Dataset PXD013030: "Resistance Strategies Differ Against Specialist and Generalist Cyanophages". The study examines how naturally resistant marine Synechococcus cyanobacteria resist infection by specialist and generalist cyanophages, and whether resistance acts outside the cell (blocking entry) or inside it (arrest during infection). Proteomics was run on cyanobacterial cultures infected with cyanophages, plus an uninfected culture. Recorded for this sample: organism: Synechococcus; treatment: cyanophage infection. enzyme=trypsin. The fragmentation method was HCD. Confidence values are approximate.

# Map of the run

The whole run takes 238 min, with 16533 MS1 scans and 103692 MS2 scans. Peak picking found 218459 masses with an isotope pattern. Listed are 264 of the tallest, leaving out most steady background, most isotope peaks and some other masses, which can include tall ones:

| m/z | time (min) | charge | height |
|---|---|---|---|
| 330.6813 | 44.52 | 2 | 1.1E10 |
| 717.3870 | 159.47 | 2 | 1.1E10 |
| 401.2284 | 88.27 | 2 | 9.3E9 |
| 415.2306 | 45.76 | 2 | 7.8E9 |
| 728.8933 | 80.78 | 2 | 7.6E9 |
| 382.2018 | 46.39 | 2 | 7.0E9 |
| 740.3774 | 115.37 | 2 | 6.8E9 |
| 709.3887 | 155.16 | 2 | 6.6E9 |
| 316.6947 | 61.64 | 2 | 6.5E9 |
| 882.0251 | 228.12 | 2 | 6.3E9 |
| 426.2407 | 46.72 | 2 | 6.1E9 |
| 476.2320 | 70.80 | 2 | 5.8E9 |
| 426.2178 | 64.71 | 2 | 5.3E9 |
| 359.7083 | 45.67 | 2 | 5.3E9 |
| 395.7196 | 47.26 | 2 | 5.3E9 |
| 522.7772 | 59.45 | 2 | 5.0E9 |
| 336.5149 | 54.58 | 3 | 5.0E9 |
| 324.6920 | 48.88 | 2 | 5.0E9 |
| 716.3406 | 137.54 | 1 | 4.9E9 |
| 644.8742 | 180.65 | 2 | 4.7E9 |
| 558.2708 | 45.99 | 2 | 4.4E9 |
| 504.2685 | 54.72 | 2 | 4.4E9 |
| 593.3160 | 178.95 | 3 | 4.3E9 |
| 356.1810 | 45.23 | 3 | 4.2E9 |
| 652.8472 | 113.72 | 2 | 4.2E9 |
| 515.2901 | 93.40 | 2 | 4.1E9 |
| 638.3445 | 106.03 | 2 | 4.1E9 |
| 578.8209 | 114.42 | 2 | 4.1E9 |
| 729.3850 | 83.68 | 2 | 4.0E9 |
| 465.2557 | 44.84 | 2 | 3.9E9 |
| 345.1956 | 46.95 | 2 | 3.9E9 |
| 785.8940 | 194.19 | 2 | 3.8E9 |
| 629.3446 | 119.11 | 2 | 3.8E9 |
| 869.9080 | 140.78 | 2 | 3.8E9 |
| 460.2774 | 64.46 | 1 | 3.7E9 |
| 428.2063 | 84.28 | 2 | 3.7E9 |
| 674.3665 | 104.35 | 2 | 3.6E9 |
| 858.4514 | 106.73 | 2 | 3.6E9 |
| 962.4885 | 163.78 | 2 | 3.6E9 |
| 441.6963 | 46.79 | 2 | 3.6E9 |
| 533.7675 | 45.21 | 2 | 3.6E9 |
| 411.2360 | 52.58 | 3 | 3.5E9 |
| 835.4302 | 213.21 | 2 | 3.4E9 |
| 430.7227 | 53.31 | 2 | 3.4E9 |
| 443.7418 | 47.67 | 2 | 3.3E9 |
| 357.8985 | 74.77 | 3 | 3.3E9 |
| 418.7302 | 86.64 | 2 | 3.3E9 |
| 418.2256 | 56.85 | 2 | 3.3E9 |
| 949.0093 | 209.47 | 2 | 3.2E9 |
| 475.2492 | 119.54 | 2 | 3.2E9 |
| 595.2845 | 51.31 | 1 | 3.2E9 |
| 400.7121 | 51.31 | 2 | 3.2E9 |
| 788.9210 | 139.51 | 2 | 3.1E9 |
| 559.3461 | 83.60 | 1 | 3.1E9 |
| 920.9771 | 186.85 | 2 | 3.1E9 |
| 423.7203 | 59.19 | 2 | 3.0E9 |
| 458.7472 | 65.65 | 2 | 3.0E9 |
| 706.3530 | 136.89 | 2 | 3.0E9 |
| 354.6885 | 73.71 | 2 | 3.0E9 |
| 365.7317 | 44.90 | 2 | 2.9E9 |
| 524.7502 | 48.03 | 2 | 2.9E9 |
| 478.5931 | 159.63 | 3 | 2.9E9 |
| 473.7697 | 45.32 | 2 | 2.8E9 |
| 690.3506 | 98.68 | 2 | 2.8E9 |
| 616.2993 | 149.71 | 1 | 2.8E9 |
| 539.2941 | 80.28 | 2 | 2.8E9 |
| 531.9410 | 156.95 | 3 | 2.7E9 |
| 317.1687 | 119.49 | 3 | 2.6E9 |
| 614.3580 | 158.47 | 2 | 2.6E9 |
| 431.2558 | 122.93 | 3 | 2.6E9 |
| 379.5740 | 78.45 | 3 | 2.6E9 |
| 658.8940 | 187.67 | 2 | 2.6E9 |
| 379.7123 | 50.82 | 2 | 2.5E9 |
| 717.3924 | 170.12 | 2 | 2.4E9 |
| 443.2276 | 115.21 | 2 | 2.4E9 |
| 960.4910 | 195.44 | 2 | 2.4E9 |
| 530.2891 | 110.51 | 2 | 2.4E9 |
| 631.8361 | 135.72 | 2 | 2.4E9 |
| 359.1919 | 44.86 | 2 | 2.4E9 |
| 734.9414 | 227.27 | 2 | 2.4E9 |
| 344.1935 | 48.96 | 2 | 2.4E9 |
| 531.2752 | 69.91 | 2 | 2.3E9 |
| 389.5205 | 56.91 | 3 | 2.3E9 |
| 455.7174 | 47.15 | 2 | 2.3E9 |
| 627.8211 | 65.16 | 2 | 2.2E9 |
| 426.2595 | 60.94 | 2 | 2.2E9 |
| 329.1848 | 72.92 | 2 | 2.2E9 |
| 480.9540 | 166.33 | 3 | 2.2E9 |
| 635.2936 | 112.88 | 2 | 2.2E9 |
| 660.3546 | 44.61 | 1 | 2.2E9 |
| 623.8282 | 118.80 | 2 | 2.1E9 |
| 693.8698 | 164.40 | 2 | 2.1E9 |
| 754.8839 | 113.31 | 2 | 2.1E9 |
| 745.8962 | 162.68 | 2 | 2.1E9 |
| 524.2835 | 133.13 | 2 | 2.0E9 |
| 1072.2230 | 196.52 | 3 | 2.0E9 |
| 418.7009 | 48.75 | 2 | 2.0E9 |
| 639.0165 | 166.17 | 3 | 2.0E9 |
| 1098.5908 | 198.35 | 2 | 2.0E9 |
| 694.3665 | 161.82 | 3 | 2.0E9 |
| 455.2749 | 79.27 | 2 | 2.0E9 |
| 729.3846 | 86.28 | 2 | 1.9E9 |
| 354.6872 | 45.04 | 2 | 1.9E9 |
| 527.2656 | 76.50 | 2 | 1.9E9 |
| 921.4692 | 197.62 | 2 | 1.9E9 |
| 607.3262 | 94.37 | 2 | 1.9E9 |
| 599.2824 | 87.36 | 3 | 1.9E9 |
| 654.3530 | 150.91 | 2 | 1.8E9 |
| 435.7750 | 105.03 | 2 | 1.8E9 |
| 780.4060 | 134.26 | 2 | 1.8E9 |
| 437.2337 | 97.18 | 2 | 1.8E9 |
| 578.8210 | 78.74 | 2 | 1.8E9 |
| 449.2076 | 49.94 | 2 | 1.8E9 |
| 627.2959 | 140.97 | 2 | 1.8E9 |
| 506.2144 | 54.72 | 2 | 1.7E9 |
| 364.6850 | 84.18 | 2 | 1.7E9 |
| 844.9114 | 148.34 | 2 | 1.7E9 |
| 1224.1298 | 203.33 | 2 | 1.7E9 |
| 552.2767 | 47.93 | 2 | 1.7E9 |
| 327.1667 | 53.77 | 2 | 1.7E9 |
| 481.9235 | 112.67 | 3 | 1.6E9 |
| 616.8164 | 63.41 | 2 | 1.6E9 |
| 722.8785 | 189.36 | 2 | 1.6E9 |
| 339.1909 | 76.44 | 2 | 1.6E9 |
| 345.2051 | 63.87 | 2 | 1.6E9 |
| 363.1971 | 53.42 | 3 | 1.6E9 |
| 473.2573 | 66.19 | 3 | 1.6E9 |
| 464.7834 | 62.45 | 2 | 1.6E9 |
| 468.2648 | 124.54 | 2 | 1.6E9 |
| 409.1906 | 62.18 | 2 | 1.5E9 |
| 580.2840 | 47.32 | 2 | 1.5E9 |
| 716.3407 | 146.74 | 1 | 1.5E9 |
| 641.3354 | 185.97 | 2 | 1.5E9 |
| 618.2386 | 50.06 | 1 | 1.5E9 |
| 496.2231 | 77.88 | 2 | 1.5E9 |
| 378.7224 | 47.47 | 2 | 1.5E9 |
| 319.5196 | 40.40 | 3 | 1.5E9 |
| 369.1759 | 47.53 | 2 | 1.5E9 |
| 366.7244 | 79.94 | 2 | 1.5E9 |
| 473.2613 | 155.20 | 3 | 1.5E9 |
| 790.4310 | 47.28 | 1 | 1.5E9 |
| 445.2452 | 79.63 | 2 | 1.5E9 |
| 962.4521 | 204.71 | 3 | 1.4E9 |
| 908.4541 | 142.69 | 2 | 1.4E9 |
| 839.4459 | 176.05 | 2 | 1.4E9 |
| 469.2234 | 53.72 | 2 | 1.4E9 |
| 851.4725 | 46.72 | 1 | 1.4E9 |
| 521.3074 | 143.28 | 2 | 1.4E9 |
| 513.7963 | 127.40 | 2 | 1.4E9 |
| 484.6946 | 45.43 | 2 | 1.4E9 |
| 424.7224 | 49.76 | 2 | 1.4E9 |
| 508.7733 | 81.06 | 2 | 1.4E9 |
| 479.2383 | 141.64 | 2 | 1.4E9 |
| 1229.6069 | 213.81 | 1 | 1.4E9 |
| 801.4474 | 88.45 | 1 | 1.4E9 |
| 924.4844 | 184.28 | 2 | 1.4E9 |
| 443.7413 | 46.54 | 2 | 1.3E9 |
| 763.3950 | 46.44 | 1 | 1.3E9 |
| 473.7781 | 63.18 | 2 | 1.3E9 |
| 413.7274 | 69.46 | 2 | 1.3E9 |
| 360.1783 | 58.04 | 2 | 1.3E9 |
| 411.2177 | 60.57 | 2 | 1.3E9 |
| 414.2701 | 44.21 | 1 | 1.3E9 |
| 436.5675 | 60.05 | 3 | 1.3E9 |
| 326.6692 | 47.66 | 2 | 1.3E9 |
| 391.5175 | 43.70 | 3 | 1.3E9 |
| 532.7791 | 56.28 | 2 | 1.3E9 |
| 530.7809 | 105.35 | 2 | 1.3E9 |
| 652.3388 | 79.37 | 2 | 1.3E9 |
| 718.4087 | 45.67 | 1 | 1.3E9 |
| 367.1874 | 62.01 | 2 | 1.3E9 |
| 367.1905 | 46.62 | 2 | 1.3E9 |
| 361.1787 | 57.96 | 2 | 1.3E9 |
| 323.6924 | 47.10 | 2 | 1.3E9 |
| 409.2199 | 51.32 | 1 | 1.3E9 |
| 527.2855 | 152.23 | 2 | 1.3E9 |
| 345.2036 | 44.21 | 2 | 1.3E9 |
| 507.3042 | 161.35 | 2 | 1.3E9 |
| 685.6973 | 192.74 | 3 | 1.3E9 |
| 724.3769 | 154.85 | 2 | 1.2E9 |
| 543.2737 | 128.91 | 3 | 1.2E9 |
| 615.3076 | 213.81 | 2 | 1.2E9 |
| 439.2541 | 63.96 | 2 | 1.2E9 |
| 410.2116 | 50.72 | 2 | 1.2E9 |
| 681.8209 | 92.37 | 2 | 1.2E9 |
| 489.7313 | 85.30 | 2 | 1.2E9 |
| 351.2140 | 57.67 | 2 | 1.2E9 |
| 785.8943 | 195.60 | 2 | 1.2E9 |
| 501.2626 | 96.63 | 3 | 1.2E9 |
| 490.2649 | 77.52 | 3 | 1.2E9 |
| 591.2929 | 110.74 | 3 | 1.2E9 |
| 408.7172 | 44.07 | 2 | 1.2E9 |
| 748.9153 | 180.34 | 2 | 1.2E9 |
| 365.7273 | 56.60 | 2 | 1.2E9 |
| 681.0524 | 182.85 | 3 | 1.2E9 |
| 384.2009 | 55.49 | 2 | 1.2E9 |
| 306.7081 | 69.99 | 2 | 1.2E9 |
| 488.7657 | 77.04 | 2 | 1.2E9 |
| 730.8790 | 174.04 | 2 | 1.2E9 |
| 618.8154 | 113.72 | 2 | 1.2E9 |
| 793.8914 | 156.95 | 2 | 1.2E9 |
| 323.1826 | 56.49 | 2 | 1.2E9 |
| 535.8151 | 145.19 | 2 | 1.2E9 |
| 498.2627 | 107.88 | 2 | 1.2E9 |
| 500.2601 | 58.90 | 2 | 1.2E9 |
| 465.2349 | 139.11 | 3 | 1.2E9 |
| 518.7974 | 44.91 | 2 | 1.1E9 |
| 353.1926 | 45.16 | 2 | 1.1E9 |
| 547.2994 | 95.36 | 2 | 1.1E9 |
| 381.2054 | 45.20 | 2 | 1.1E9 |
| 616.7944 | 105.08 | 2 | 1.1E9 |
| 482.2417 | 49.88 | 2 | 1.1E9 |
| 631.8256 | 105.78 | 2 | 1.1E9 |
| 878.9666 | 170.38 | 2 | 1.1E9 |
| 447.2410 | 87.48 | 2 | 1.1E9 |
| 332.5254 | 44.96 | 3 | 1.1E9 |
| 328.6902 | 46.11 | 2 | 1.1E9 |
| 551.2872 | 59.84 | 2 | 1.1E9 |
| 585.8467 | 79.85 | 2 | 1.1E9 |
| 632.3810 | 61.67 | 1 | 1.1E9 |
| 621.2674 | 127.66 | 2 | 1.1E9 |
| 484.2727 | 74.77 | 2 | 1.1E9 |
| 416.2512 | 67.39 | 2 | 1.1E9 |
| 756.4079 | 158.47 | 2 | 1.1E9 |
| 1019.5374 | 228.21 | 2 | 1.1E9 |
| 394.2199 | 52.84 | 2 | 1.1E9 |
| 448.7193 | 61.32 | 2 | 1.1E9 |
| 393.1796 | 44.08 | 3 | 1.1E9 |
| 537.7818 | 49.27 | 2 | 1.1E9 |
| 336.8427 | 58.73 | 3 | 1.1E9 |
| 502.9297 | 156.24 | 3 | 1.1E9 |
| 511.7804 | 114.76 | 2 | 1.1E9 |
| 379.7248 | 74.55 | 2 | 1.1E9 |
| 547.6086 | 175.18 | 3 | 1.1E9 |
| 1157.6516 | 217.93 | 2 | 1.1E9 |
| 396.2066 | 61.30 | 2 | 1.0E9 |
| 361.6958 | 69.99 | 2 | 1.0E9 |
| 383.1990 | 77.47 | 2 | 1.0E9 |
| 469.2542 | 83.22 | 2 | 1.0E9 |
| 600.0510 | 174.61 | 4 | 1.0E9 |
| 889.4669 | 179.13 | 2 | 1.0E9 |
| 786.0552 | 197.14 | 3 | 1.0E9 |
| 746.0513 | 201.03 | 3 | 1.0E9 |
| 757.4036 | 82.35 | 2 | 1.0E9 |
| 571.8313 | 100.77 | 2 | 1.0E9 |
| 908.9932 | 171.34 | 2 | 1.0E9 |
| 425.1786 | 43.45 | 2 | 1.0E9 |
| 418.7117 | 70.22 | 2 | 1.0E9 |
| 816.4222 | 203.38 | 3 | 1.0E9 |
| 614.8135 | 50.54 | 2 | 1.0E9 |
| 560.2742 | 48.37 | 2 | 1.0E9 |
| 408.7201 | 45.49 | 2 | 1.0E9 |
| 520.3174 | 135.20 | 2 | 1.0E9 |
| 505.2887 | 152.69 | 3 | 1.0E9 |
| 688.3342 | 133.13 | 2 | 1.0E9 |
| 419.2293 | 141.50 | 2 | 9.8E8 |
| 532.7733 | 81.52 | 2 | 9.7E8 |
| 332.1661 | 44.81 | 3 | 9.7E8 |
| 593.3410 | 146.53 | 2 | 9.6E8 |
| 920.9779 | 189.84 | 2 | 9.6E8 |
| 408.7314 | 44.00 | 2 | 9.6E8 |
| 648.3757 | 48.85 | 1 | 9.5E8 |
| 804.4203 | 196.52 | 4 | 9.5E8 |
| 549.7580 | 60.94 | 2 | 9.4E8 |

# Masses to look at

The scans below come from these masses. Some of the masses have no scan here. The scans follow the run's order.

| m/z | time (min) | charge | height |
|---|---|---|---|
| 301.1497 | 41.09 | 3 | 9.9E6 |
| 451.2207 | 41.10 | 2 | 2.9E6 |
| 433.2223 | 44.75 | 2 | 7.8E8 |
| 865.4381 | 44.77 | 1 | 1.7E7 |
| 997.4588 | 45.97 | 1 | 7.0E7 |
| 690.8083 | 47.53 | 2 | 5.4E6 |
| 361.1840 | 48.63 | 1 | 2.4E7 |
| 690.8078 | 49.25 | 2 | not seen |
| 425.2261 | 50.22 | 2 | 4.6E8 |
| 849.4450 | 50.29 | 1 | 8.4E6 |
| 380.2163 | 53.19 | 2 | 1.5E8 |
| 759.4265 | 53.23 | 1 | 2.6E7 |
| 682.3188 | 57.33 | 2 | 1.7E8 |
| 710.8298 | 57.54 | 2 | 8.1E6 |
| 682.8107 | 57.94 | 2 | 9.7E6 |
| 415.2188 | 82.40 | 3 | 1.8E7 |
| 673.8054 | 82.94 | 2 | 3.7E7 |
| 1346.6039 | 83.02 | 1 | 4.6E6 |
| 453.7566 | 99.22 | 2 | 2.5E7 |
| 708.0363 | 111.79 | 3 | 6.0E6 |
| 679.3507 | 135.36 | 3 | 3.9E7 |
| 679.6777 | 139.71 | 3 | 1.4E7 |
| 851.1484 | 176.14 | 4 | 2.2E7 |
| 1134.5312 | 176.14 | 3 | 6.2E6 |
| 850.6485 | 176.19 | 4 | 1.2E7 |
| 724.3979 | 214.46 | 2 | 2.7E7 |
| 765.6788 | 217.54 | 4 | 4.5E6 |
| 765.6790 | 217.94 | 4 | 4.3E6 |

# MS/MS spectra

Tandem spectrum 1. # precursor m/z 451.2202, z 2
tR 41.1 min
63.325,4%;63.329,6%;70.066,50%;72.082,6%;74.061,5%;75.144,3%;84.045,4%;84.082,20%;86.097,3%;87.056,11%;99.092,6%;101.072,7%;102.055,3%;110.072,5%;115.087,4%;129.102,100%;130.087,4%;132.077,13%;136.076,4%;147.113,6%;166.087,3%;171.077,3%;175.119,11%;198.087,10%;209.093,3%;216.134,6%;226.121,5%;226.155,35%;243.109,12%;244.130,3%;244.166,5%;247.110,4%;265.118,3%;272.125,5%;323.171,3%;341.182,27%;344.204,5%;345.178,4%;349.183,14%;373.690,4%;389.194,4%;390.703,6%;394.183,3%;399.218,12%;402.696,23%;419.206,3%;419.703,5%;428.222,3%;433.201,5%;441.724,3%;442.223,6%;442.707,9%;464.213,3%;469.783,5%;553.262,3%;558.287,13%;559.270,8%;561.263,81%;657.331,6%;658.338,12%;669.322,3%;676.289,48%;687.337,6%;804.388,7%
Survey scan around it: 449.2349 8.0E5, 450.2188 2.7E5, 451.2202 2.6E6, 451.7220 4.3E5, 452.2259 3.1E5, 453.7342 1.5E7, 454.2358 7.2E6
Rank 1: PKDPDSSR (high, 90%)
Identified fragments:
immonium P 70.066
immonium K-NH3 84.082
y1 175.119
internal KD-CO 216.134
b2 226.155
internal KD 244.130
b3-H2O 323.171
b3 341.182
y3 349.183
y7-NH3^2 394.183
y7^2 402.696
prec-NH3^2 442.707
y4 464.213
b5 553.262
y5 561.263
y6 676.289
y7 804.388

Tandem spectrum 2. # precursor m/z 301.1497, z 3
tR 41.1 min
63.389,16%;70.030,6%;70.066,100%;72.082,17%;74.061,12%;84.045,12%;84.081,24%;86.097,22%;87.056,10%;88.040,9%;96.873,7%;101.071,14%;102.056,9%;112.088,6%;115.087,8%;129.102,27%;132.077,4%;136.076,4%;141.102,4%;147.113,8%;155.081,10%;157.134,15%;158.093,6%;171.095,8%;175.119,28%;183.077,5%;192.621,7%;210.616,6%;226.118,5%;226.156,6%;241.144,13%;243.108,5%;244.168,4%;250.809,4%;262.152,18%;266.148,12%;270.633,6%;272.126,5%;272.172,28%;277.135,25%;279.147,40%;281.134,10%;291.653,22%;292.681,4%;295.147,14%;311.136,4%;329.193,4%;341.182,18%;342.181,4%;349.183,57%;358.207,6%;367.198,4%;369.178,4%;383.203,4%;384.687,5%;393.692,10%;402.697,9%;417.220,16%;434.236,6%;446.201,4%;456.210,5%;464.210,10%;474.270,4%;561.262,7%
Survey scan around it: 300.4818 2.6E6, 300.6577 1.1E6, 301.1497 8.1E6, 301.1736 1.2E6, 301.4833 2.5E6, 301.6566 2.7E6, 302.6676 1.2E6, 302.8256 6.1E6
Same neutral mass as scan 1, at another charge and at about the same time. The peaks in common include that scan's b2, b3, y1, y3, y4, y5 and y7^2.
Rank 1: PKDPDSSR (very high, 99%)
Identified fragments:
immonium P 70.066
immonium K-NH3 84.081
immonium D 88.040
immonium R-NH3 112.088
y1-NH3 158.093
b3^2 171.095
y1 175.119
b4-H2O^2 210.616
b2 226.156
y2 262.152
y5-H2O^2 272.126
b5^2 277.135
y5^2 281.134
prec-H2O^3 295.147
b3 341.182
y3 349.183
y7-H2O^2 393.692
y7^2 402.697
y4-H2O 446.201
internal KDPD 456.210
y4 464.210
y5 561.262

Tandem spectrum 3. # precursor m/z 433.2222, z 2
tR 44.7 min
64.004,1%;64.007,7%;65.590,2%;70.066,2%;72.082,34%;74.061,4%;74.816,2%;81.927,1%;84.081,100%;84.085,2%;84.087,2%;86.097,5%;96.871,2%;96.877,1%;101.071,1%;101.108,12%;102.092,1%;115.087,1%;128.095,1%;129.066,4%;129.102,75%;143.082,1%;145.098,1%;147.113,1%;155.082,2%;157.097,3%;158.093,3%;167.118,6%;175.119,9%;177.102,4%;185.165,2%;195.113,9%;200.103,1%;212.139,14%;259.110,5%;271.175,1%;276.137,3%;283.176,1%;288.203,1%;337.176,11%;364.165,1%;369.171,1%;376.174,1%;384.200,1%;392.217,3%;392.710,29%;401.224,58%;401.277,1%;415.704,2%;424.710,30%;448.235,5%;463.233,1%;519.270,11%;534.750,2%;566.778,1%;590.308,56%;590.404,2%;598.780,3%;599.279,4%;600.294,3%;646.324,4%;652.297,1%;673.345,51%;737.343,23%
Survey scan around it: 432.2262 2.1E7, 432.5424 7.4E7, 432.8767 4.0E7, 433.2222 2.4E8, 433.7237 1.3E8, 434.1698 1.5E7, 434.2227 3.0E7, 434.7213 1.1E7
Rank 1: KM[+15.9949]AAC[+57.0215]LR (very high, 99%)
Identified fragments:
immonium K-NH3 84.081
immonium L/I 86.097
a1 101.108
y1-NH3 158.093
y1 175.119
b2-CH4SO 212.139
b2-NH3 259.110
y2-NH3 271.175
b2 276.137
b3-CH4SO 283.176
y2 288.203
y6-CH4SO^2 337.176
y6^2 369.171
prec-CH4SO^2 401.224
prec-NH3^2 424.710
y3 448.235
y4 519.270
y5 590.308
y6-CH4SO 673.345
y6 737.343

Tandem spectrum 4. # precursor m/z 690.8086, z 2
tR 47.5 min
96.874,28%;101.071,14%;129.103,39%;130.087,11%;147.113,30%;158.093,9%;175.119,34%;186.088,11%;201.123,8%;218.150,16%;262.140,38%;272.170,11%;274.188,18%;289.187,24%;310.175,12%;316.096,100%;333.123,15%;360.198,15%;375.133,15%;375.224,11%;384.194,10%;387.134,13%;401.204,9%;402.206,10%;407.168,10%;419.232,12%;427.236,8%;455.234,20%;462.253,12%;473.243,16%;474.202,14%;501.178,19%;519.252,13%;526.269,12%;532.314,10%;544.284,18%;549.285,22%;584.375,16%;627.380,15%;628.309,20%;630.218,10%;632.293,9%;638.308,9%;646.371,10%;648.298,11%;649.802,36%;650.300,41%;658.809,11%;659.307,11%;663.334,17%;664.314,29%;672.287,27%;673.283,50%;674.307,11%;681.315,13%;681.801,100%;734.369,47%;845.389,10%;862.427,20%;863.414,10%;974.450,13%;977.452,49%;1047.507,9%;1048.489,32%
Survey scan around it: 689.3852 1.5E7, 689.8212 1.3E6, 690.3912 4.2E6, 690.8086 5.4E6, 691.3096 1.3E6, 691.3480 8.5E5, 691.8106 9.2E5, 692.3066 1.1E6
Rank 1: QGM[+15.9949]AN[+0.9840]QANSSIDK (high, 90%); alternatively QGM[+15.9949]ANQ[+0.9840]ANSSIDK (very low, 5%)
Positional isomers that this scan does not fully resolve.
Identified fragments, taking the likeliest candidate:
a1 101.071
y1-H2O 129.103
y1-NH3 130.087
y1 147.113
a2 158.093
b2 186.088
internal SI 201.123
y2 262.140
b3-NH3 316.096
b3 333.123
y3 375.224
b4-NH3 387.134
y4 462.253
b5-H2O 501.178
y5 549.285
b6-NH3 630.218
prec-CH4SO^2 658.809
prec-CH4SO^2 isotope 659.307
y6 663.334
prec-H2O^2 681.801
y7 734.369
y8 862.427
y9 977.452
y10 1048.489

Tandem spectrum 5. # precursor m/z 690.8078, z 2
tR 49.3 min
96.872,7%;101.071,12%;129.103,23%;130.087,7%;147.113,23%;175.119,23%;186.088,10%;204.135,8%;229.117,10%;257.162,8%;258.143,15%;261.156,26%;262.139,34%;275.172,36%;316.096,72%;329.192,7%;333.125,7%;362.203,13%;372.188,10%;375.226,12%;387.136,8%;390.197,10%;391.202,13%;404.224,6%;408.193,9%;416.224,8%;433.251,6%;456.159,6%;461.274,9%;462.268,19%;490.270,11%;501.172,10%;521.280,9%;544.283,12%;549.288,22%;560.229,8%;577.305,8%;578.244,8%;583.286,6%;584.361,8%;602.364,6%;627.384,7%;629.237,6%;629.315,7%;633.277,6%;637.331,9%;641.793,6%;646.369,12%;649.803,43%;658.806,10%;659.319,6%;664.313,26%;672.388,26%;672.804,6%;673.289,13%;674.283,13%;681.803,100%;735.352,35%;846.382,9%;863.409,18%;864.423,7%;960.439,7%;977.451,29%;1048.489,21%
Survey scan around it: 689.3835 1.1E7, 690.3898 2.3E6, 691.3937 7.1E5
The same precursor as scan 4, but 2 min later. A modification may sit on another residue here, which would move the fragments between the two sites. Shared peaks include scan 4's b2, b3, y1, y2, y3, y5, y9 and y10.
Rank 1: QGM[+15.9949]ANQAN[+0.9840]SSIDK (very high, 99%)
Identified fragments:
a1 101.071
y1-H2O 129.103
y1-NH3 130.087
y1 147.113
b2 186.088
internal ID 229.117
y2 262.139
b3-NH3 316.096
b3 333.125
y3 375.226
b4-NH3 387.136
b5-NH3 501.172
y5 549.288
b6-NH3 629.237
prec-CH4SO^2 658.806
y6 664.313
prec-H2O^2 681.803
y7 735.352
y8-NH3 846.382
y8 863.409
y9 977.451
y10 1048.489

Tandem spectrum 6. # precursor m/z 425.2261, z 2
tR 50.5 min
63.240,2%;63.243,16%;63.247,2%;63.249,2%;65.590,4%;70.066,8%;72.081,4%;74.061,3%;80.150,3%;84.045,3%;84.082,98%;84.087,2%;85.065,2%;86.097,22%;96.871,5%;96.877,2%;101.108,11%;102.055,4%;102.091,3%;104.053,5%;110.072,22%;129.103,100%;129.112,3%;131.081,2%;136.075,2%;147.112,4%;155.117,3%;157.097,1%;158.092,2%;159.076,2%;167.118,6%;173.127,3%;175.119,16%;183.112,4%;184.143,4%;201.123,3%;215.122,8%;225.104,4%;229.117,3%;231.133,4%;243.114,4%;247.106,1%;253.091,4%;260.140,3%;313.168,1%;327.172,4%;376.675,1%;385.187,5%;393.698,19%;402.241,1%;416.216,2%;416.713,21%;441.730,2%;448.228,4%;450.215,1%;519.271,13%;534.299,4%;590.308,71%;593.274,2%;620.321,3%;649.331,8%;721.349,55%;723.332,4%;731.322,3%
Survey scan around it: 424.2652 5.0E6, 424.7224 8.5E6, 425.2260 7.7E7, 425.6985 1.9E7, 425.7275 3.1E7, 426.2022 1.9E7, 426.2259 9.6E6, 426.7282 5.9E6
Against scan 3, the neutral mass is about 15.99 Da lighter. The peaks in common include that scan's y1, y4 and y5. Moved by the same mass: scan 3's b2 to 260.140, y6 to 721.349.
Rank 1: KMAAC[+57.0215]LR (very high, 99%)
Identified fragments:
immonium K-NH3 84.082
immonium L/I 86.097
a1 101.108
immonium M 104.053
y1-NH3 158.092
y1 175.119
b2-NH3 243.114
b2 260.140
b3-H2O 313.168
b4-NH3 385.187
prec-H2O^2 416.216
prec-NH3^2 416.713
y4 519.271
y5 590.308
y6 721.349

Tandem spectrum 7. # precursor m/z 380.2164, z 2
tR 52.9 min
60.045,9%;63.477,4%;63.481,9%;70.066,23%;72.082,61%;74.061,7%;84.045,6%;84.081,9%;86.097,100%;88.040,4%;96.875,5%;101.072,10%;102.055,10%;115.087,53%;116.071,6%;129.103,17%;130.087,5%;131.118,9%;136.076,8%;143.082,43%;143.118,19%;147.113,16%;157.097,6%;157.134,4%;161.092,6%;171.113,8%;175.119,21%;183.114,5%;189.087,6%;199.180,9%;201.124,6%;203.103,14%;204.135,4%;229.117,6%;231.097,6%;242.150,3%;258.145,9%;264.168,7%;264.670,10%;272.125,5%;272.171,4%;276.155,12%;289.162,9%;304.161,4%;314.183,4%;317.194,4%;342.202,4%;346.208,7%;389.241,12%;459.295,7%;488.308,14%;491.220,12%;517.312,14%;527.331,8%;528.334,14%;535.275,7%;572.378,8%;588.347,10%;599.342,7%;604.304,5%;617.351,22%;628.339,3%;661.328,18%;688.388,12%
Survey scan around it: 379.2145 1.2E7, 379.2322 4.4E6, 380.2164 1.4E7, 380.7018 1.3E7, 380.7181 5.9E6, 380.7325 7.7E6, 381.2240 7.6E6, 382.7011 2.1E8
Rank 1: AAEVLEK (very high, 99%)
Identified fragments:
immonium V 72.082
immonium E-H2O 84.045
immonium K-NH3 84.081
immonium L/I 86.097
immonium E 102.055
a2 115.087
y1-H2O 129.103
y1-NH3 130.087
b2 143.082
y1 147.113
internal EV-CO 201.124
internal EV 229.117
y2-H2O 258.145
b3 272.125
y2 276.155
internal EVL 342.202
y3 389.241
y4 488.308
y5-H2O 599.342
y5 617.351
y6 688.388

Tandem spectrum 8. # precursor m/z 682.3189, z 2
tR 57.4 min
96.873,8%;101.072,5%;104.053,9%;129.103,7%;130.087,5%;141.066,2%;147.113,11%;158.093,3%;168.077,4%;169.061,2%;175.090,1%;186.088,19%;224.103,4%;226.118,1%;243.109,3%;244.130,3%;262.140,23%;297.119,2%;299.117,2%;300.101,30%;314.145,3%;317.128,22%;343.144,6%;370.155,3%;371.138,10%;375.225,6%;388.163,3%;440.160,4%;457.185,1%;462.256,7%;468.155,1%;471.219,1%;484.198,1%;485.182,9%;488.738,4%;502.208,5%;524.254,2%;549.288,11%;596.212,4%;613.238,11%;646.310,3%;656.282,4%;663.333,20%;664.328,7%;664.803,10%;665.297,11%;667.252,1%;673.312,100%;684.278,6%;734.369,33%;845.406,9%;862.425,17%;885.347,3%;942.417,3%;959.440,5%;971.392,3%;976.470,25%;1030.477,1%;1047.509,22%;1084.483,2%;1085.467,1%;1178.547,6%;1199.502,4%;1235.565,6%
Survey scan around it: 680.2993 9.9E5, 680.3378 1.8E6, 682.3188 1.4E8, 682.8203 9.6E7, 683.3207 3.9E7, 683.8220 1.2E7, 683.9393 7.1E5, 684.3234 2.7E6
Compared with scan 5, the neutral mass is about 16.98 Da lighter. Recurring here: scan 5's b2, y1, y2, y3 and y5.
Rank 1: QGMANQANSSIDK (very high, 99%)
Identified fragments:
a1 101.072
immonium M 104.053
y1-H2O 129.103
y1-NH3 130.087
y1 147.113
a2 158.093
b2-H2O 168.077
b2-NH3 169.061
b2 186.088
internal NQ 243.109
y2-H2O 244.130
y2 262.140
b3-H2O 299.117
b3-NH3 300.101
internal ANQ 314.145
b3 317.128
b4-H2O 370.155
b4-NH3 371.138
y3 375.225
b4 388.163
y4 462.256
b5-H2O 484.198
b5-NH3 485.182
y9^2 488.738
b5 502.208
y10^2 524.254
y5 549.288
b6-NH3 613.238
y6-NH3 646.310
y6 663.333
prec-H2O^2 673.312
b7-NH3 684.278
y7 734.369
y8-NH3 845.406
y8 862.425
b9-NH3 885.347
y9-NH3 959.440
b10-H2O 971.392
y9 976.470
y10-NH3 1030.477
y10 1047.509
b11-H2O 1084.483
b11-NH3 1085.467
y11 1178.547
b12-H2O 1199.502
y12 1235.565

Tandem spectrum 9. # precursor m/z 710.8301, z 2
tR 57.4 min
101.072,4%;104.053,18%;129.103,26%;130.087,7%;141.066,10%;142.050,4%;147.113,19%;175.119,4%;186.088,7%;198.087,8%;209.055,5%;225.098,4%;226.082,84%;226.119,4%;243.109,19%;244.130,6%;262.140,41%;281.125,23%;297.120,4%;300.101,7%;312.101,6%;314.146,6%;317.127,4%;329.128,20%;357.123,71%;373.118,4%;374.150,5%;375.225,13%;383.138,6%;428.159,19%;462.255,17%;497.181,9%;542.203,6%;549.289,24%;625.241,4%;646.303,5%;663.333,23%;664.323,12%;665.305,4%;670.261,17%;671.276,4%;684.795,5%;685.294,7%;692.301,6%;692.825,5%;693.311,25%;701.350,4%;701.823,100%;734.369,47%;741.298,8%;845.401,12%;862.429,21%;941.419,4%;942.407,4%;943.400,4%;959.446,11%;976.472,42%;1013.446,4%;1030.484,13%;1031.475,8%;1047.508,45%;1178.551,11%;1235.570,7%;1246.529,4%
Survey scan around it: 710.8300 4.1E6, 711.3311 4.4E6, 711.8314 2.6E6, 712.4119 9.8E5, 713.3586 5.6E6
Rank 1: [+57.0215]-QGMANQANSSIDK (low, 40%); alternatively something else (low, 60%)
Identified fragments:
immonium Q 101.072
immonium M 104.053
y1-H2O 129.103
y1-NH3 130.087
y1 147.113
b1 186.088
b2-H2O 225.098
b2-NH3 226.082
b2 243.109
y2-H2O 244.130
y2 262.140
internal ANQ 314.146
internal MAN 317.127
b3-NH3 357.123
b3 374.150
y3 375.225
b4-NH3 428.159
y4 462.255
b5-NH3 542.203
y5 549.289
y6-NH3 646.303
y6 663.333
b6-NH3 670.261
prec-H2O^2 701.823
y7 734.369
b7-NH3 741.298
y8-NH3 845.401
y8 862.429
y9-NH3 959.446
y9 976.472
y10-NH3 1030.484
y10 1047.508
y11 1178.551
y12 1235.570

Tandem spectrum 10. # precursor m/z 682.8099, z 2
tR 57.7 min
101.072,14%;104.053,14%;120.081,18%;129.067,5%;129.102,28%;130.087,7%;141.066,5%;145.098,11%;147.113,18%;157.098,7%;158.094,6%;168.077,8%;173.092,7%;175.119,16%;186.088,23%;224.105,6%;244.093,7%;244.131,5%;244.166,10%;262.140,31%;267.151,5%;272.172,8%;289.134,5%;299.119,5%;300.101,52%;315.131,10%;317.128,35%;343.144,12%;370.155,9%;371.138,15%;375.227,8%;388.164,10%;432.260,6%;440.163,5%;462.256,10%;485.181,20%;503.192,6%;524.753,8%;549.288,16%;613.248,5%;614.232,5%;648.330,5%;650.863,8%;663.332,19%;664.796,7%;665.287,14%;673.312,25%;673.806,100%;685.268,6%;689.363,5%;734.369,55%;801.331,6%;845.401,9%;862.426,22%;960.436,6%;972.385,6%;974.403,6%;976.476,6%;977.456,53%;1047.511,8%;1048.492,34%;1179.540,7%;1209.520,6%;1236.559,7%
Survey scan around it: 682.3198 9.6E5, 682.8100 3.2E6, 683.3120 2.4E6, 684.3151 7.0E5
Relative to scan 8, the neutral mass is about 0.98 Da heavier. The peaks in common include that scan's y1, y2, y3, y4, y5, y6, y7 and y8. Moved by the same mass, divided by the ion's charge: that scan's b5 to 503.192, y9 to 977.456, y10 to 1048.492, y10^2 to 524.753, y11 to 1179.540.
Rank 1: QGMAN[+0.9840]QANSSIDK (very high, 99%)
Identified fragments:
a1 101.072
immonium M 104.053
y1-H2O 129.102
y1-NH3 130.087
y1 147.113
a2 158.094
b2-H2O 168.077
b2 186.088
internal N[+0.9840]Q 244.093
y2-H2O 244.131
y2 262.140
a3 289.134
b3-H2O 299.119
b3-NH3 300.101
internal AN[+0.9840]Q 315.131
b3 317.128
b4-H2O 370.155
b4-NH3 371.138
y3 375.227
b4 388.164
y4 462.256
b5-H2O 485.181
b5 503.192
y10^2 524.753
y5 549.288
y6 663.332
prec-H2O^2 673.806
b7-NH3 685.268
y7 734.369
y8-NH3 845.401
y8 862.426
y9-NH3 960.436
b10-H2O 972.385
y9 977.456
y10 1048.492
y11 1179.540
y12 1236.559

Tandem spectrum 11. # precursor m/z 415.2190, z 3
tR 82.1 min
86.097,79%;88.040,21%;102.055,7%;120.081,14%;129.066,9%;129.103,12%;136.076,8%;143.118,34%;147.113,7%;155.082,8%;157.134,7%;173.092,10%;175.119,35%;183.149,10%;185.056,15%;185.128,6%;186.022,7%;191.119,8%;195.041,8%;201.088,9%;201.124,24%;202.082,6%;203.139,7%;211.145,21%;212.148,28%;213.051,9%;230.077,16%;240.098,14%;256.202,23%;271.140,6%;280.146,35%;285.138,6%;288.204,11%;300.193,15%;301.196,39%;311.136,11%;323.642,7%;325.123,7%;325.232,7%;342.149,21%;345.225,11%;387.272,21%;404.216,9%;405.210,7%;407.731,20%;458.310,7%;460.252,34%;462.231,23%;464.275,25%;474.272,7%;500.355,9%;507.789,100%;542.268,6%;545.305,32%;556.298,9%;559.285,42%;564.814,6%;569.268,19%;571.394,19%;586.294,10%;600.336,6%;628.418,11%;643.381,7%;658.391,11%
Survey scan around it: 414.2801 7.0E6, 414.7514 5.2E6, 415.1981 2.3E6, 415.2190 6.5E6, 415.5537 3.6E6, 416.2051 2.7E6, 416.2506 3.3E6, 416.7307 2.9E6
Rank 1: DNSLRVPGTER (very high, 99%)
Identified fragments:
immonium L/I 86.097
a1 88.040
immonium E 102.055
internal PG 155.082
y1 175.119
internal SL 201.124
a2 202.082
b2-NH3 213.051
b2 230.077
y5-H2O^2 271.140
y5^2 280.146
b5-NH3^2 285.138
y3 405.210
y7^2 407.731
y4 462.231
y8^2 464.275
y9^2 507.789
y10-NH3^2 556.298
y5 559.285
y10^2 564.814
b5-NH3 569.268
b5 586.294

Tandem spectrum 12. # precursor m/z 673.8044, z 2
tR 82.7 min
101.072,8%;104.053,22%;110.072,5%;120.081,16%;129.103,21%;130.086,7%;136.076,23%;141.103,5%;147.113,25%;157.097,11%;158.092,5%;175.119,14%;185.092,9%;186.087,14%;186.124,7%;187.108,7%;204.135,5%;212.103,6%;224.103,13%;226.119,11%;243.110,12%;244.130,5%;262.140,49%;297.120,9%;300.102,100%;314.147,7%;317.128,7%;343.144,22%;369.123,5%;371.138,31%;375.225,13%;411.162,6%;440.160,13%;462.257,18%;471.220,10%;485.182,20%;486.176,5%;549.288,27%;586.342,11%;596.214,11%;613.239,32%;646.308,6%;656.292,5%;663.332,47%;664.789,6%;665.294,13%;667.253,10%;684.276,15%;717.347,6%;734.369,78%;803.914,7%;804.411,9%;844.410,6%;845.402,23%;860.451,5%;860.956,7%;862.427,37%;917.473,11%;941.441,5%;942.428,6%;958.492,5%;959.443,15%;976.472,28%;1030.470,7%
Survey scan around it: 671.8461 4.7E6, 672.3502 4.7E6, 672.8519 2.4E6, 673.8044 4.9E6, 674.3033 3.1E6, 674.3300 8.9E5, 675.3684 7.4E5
Against scan 8, this peptide measures about 17.03 Da lighter. Recurring here: that scan's y2, y3, y4, y5, y6, y7, y8 and y9. Shifted by that mass: scan 8's b3 to 300.102, b4 to 371.138, b5 to 485.182.
Rank 1: [-17.0265]-QGMANQANSSIDK (very high, 99%)
Identified fragments:
immonium Q 101.072
immonium M 104.053
y1-H2O 129.103
y1-NH3 130.086
y1 147.113
internal AN-CO 158.092
internal AN 186.087
internal NQ 243.110
y2-H2O 244.130
y2 262.140
b3 300.102
internal ANQ 314.147
internal MAN 317.128
a4 343.144
b4 371.138
y3 375.225
y4 462.257
b5 485.182
y5 549.288
b6-NH3 596.214
b6 613.239
y6-NH3 646.308
y6 663.332
prec-NH3^2 665.294
b7-NH3 667.253
b7 684.276
y7-NH3 717.347
y7 734.369
y8-H2O 844.410
y8-NH3 845.402
y8 862.427
y9-NH3 959.443
y9 976.472

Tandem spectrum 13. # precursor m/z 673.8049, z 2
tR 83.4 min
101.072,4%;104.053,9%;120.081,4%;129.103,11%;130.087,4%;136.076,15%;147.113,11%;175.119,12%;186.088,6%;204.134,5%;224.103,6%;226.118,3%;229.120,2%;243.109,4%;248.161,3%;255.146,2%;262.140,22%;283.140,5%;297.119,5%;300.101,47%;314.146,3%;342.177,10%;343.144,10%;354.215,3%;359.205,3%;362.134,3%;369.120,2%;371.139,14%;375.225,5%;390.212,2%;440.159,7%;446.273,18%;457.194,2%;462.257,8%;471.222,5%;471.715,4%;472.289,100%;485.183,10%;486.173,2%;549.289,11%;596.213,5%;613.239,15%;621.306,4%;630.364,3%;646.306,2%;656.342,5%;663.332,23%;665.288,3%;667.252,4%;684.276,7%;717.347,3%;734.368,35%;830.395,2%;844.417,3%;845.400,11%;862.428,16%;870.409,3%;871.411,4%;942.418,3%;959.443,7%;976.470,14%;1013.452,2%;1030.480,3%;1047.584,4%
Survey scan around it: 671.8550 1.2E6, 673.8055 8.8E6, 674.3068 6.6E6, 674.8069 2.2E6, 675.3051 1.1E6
The same precursor as scan 12. The peaks in common include scan 12's y2, y3, y4, y5, y6, y7, y8 and y9.
Rank 1: [-17.0265]-QGMANQANSSIDK (very high, 99%)
Identified fragments:
immonium Q 101.072
immonium M 104.053
y1-H2O 129.103
y1-NH3 130.087
y1 147.113
internal AN 186.088
internal ID 229.120
internal NQ 243.109
y2 262.140
b3 300.101
internal ANQ 314.146
a4 343.144
b4 371.139
y3 375.225
y4 462.257
b5 485.183
y5 549.289
b6-NH3 596.213
b6 613.239
y6-NH3 646.306
y6 663.332
prec-NH3^2 665.288
b7-NH3 667.252
b7 684.276
y7-NH3 717.347
y7 734.368
y8-H2O 844.417
y8-NH3 845.400
y8 862.428
y9-NH3 959.443
y9 976.470
y10-NH3 1030.480

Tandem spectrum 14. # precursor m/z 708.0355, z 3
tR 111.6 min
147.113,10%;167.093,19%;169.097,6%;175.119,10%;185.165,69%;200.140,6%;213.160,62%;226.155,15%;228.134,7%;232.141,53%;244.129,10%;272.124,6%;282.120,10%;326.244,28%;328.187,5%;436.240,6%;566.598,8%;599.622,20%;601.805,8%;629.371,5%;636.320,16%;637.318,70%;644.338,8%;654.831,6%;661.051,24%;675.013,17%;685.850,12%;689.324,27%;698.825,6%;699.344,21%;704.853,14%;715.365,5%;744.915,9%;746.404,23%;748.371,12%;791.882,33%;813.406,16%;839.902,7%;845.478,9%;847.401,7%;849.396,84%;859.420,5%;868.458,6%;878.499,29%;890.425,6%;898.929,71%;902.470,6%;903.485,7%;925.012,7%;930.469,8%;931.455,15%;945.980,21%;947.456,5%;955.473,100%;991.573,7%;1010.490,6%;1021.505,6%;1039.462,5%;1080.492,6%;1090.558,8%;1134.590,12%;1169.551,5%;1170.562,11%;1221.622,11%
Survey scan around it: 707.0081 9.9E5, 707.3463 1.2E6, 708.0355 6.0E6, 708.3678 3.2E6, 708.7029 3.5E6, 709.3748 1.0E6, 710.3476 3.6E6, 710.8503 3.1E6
Rank 1: VILVDSSHGEVDRPSLADGR (very high, 99%)
Identified fragments:
y1 175.119
a2 185.165
b2 213.160
y2 232.141
internal SHG 282.120
b3 326.244
internal LVD 328.187
y8^2 436.240
y17^3 599.622
y12^2 636.320
y18^3 637.318
y19^3 675.013
y13^2 704.853
y14^2 748.371
y15^2 791.882
y16^2 849.396
y17-NH3^2 890.425
y17^2 898.929
b18^2 945.980
y18^2 955.473

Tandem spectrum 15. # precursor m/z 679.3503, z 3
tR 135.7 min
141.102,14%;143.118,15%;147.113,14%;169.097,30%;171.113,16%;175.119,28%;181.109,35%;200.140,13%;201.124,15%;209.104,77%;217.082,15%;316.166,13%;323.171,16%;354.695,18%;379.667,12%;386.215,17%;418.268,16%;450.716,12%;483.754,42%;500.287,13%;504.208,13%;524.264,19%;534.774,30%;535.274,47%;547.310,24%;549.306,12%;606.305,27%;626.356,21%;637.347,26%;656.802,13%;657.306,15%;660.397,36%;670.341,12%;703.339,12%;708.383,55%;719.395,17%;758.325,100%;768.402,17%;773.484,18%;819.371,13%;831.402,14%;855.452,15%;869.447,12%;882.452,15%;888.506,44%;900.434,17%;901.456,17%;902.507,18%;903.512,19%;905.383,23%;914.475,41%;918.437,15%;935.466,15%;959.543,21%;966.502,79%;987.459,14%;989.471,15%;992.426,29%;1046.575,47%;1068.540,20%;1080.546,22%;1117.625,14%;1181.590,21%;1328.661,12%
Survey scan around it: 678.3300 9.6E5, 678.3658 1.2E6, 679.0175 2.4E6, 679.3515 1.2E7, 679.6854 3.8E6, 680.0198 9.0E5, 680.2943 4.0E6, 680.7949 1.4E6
Rank 1: HAPAFLAFTNPTTNSYKR (very high, 99%)
Identified fragments:
y1 175.119
a2 181.109
b2 209.104
internal PAF 316.166
b7^2 354.695
y8^2 483.754
internal PAFLA 500.287
b5 524.264
b6 637.347
b7 708.383
y6 768.402
b8 855.452
y7 869.447
y16^2 914.475
y8 966.502
y9 1080.546
y10 1181.590
y11 1328.661

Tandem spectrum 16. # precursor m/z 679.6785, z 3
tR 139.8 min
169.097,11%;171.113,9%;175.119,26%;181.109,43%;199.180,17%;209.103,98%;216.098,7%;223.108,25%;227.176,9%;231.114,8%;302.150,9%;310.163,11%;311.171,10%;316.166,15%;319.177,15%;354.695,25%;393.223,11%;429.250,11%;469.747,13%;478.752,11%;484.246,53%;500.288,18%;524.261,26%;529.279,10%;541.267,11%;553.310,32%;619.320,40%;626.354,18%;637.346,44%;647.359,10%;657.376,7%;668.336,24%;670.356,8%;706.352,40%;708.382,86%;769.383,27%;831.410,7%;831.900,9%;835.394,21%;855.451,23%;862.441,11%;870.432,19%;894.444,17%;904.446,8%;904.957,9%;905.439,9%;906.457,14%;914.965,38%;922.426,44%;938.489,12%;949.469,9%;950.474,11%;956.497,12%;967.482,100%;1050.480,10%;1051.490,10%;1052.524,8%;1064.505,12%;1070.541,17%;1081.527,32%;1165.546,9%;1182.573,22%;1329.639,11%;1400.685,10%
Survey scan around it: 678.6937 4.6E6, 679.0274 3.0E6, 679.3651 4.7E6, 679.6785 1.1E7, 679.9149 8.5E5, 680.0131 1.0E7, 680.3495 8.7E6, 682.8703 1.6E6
Against scan 15, this peptide measures about 0.98 Da heavier. The peaks in common include scan 15's b2, b5, b6, b7, b7^2, b8 and y1. Shifted by that mass, divided by the ion's charge: that scan's y6 to 769.383, y7 to 870.432, y8 to 967.482, y8^2 to 484.246, y9 to 1081.527.
Rank 1: HAPAFLAFTNPTTN[+0.9840]SYKR (very high, 99%)
Identified fragments:
internal AP 169.097
y1 175.119
a2 181.109
b2 209.103
internal TN 216.098
internal PAF 316.166
b6^2 319.177
b7^2 354.695
internal PAFL 429.250
b9-H2O^2 469.747
b9^2 478.752
y8^2 484.246
internal PAFLA 500.288
b5 524.261
y9^2 541.267
y4 553.310
b6 637.346
internal PAFLAF 647.359
y5 668.336
b7 708.382
y6 769.383
b8 855.451
y7 870.432
y16-NH3^2 906.457
y16^2 914.965
b9-H2O 938.489
y8-H2O 949.469
y8-H2O isotope 950.474
b9 956.497
y8 967.482
b10-H2O 1052.524
y9-NH3 1064.505
b10 1070.541
y9 1081.527
y10-NH3 1165.546
y10 1182.573
y11 1329.639
y12 1400.685

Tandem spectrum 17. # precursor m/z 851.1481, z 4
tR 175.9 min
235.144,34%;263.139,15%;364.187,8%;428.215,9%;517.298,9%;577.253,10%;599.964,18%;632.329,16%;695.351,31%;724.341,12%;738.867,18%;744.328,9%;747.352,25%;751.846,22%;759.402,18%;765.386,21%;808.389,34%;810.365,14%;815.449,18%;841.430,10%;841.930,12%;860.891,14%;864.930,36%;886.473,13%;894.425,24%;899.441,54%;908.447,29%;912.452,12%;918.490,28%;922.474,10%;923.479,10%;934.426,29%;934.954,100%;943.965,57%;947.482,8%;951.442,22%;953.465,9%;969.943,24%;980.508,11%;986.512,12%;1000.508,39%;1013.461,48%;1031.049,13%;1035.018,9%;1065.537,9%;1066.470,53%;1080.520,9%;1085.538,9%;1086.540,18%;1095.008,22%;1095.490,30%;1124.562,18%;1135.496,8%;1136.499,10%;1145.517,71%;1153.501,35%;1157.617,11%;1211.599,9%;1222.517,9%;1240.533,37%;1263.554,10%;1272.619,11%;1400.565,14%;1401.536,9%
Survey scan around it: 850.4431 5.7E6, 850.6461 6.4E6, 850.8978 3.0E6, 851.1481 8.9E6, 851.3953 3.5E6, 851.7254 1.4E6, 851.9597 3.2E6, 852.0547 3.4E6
Rank 1: FTQGYRPM[+15.9949]EHPAALLSALC[+57.0215]SSN[+0.9840]GFDDEQLK with an M+2 precursor (high, 90%)
Identified fragments:
y4 517.298
y10^2 577.253
y5 632.329
y6 747.352
b13^2 751.846
b14^2 808.389
b15^2 864.930
y7 894.425
b16-H2O^2 899.441
b16^2 908.447
b17-H2O^2 934.954
b17^2 943.965
y8 951.442
b18^2 1000.508
y9 1066.470
b19^2 1080.520
y10-H2O 1135.496
y10-H2O isotope 1136.499
y10 1153.501
y11-H2O 1222.517
y11 1240.533
b10 1263.554
y12 1400.565

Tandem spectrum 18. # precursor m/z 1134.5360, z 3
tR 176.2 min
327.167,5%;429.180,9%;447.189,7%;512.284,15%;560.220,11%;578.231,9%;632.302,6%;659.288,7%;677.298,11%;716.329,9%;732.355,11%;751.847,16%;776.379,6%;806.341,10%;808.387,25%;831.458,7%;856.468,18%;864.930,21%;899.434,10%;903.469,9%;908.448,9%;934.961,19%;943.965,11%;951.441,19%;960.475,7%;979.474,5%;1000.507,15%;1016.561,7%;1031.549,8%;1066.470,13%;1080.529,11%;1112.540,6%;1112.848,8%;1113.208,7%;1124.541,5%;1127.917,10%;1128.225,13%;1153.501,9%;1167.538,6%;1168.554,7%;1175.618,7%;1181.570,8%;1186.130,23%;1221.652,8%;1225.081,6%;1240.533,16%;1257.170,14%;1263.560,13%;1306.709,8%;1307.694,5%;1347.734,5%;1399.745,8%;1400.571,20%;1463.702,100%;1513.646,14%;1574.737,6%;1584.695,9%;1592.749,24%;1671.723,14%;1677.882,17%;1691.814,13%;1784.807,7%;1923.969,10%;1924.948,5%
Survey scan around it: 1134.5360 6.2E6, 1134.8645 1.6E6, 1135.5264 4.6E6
Rank 1: FTQGYRPM[+15.9949]EHPAALLSALC[+57.0215]SSN[+0.9840]GFDDEQLK with an M+2 precursor (high, 90%)
Identified fragments:
b12^2 716.329
b13^2 751.847
b14^2 808.387
b15^2 864.930
b16-H2O^2 899.434
b16^2 908.448
b17-H2O^2 934.961
b17^2 943.965
y8 951.441
b18^2 1000.507
y9 1066.470
b19^2 1080.529
y10 1153.501
b22^2 1225.081
y11 1240.533
b10 1263.560
y12 1400.571
y13 1513.646
y14 1584.695
y15 1671.723
y16 1784.807

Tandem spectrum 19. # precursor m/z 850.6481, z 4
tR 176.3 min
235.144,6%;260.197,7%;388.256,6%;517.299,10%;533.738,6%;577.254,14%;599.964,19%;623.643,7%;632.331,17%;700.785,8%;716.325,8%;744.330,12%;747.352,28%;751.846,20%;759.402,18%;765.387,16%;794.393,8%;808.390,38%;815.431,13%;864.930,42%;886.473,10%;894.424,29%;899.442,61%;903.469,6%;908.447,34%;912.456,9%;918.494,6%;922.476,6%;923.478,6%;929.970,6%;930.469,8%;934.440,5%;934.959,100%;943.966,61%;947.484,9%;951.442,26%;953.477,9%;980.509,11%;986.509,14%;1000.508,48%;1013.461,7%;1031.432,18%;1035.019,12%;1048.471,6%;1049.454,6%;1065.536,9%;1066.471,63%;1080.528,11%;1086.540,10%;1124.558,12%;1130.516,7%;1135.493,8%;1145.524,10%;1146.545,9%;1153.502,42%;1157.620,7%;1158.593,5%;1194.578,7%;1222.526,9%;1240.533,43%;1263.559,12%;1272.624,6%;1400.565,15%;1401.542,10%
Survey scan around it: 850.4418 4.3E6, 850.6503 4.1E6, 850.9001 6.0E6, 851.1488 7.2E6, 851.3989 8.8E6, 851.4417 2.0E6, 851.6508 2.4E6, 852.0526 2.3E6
Rank 1: FTQGYRPM[+15.9949]EHPAALLSALC[+57.0215]SSN[+0.9840]GFDDEQLK (high, 90%); alternatively FTQGYRPMEH[+15.9949]PAALLSALC[+57.0215]SSN[+0.9840]GFDDEQLK (very low, 5%)
Positional isomers that this scan does not fully resolve.
Identified fragments, taking the likeliest candidate:
y2 260.197
y3 388.256
y4 517.299
y9^2 533.738
y10^2 577.254
y5 632.331
y12^2 700.785
b12^2 716.325
y6 747.352
b13^2 751.846
b14^2 808.390
b15^2 864.930
y7 894.424
b16-H2O^2 899.442
b16^2 908.447
b17-H2O^2 934.959
b17^2 943.966
y8 951.442
b18^2 1000.508
y9 1066.471
b19^2 1080.528
y10-H2O 1135.493
y10 1153.502
y11-H2O 1222.526
y11 1240.533
b10 1263.559
y12 1400.565

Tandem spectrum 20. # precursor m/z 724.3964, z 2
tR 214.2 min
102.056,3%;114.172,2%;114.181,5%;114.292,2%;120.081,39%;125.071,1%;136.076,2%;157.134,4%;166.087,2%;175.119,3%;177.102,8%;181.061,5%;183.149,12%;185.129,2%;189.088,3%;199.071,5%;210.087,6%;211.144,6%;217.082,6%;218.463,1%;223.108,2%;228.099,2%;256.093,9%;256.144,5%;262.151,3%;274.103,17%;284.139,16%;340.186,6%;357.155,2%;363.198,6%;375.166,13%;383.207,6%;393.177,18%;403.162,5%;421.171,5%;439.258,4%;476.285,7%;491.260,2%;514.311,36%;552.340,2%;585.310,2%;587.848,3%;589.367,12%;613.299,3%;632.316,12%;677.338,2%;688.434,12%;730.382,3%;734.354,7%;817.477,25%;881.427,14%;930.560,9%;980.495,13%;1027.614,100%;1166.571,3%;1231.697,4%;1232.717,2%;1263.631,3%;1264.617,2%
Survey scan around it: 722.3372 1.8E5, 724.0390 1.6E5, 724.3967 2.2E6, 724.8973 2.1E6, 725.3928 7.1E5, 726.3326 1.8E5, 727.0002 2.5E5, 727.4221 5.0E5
Rank 1: ESGFPIEVLLTSR (very high, 99%)
Identified fragments:
a1 102.056
immonium F 120.081
y1 175.119
internal PI-CO 183.149
a2 189.088
b2-H2O 199.071
internal PI 211.144
b2 217.082
b3-H2O 256.093
y2 262.151
b3 274.103
internal PIE 340.186
y3 363.198
a4 393.177
b4-H2O 403.162
b4 421.171
internal PIEV 439.258
y4 476.285
y9^2 514.311
internal PIEVL 552.340
y10^2 587.848
y5 589.367
b6-H2O 613.299
y6 688.434
y7 817.477
y8 930.560
y9 1027.614
y11 1231.697

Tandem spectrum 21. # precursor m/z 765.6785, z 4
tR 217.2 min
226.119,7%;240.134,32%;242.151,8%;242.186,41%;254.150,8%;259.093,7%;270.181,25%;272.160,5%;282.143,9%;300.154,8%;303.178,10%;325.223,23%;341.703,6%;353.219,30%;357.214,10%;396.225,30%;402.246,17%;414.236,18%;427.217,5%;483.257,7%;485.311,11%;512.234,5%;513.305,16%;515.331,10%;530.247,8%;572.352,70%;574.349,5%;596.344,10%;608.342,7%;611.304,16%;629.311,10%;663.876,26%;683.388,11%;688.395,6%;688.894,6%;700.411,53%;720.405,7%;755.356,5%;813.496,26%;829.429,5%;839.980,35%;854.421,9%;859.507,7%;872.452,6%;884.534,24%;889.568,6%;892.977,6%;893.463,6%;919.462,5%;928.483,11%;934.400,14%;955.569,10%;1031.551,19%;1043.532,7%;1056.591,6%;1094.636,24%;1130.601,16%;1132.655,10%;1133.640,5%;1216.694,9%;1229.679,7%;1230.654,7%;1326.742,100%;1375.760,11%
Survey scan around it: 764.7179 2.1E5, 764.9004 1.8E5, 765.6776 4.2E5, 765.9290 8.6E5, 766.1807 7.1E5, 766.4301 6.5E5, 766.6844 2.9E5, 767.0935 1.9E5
Rank 1: GLEETVGSVPALRPQLIQDTAALQGLVQR (high, 90%)
Identified fragments:
internal GLV 270.181
a3 272.160
b3-H2O 282.143
b3 300.154
y2 303.178
internal TAAL 357.214
y3 402.246
b5-H2O 512.234
y4 515.331
b5 530.247
y5 572.352
b6-H2O 611.304
b6 629.311
y6-NH3 683.388
y6 700.411
b8-H2O 755.356
y7 813.496
b9-H2O 854.421
y8 884.534
y9 955.569
y20^2 1094.636

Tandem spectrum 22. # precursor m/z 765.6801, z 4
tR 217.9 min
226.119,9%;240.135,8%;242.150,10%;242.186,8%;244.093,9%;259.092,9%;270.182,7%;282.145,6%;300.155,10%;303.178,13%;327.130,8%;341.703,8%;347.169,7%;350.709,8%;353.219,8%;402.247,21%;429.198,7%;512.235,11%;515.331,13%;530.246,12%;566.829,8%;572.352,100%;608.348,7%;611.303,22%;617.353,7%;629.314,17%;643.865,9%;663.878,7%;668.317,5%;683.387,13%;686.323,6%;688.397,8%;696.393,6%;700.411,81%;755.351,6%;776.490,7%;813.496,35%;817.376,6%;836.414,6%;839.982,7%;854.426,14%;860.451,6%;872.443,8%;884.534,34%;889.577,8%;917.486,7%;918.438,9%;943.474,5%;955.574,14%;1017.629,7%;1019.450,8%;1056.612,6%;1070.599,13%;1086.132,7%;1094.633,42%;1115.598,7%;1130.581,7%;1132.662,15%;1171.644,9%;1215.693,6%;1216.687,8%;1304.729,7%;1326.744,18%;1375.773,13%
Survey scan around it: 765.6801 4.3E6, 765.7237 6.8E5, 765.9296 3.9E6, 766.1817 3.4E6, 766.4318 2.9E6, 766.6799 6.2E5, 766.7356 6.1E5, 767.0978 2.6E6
Same precursor as scan 21. The peaks in common include scan 21's y3, y4, y5, y6, y7, y8, y9 and y20^2.
Rank 1: GLEETVGSVPALRPQLIQDTAALQGLVQR (very high, 99%)
Identified fragments:
internal PQ 226.119
internal QL 242.150
internal QD 244.093
internal EE 259.092
internal GLV 270.182
b3-H2O 282.145
b3 300.155
y2 303.178
y6^2 350.709
y3 402.247
b4 429.198
b5-H2O 512.235
y4 515.331
b5 530.246
y5 572.352
b6-H2O 611.303
b6 629.314
y6-NH3 683.387
y6 700.411
b8-H2O 755.351
y7 813.496
b9-H2O 854.426
b9 872.443
y8 884.534
y9 955.574
y10 1056.612
y20^2 1094.633
b22-NH3^2 1115.598
y11 1171.644

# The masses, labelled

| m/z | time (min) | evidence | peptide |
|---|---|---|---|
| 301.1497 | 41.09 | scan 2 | PKDPDSSR |
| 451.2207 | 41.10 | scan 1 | PKDPDSSR |
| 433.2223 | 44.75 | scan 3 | KM[+15.9949]AAC[+57.0215]LR |
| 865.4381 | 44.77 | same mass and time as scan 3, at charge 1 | KM[+15.9949]AAC[+57.0215]LR |
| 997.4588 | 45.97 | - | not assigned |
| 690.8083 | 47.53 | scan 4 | QGM[+15.9949]AN[+0.9840]QANSSIDK (site uncertain) |
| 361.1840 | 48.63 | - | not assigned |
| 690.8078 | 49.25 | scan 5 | QGM[+15.9949]ANQAN[+0.9840]SSIDK |
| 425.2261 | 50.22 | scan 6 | KMAAC[+57.0215]LR |
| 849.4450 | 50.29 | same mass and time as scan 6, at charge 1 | KMAAC[+57.0215]LR |
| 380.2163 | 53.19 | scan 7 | AAEVLEK |
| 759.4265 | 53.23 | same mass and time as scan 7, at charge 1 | AAEVLEK |
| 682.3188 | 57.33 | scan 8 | QGMANQANSSIDK |
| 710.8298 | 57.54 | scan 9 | [+57.0215]-QGMANQANSSIDK (only a guess) |
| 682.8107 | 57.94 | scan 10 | QGMAN[+0.9840]QANSSIDK |
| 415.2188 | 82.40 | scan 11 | DNSLRVPGTER |
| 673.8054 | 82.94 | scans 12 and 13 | [-17.0265]-QGMANQANSSIDK |
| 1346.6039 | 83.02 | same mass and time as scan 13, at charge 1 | [-17.0265]-QGMANQANSSIDK |
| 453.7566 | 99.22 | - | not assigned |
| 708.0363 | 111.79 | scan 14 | VILVDSSHGEVDRPSLADGR |
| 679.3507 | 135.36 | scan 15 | HAPAFLAFTNPTTNSYKR |
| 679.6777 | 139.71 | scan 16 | HAPAFLAFTNPTTN[+0.9840]SYKR |
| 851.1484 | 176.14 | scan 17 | FTQGYRPM[+15.9949]EHPAALLSALC[+57.0215]SSN[+0.9840]GFDDEQLK with an M+2 precursor |
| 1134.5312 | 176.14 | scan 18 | FTQGYRPM[+15.9949]EHPAALLSALC[+57.0215]SSN[+0.9840]GFDDEQLK with an M+2 precursor |
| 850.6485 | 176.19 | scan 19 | FTQGYRPM[+15.9949]EHPAALLSALC[+57.0215]SSN[+0.9840]GFDDEQLK (site uncertain) |
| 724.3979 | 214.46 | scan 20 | ESGFPIEVLLTSR |
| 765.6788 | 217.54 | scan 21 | GLEETVGSVPALRPQLIQDTAALQGLVQR |
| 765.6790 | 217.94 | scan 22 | GLEETVGSVPALRPQLIQDTAALQGLVQR |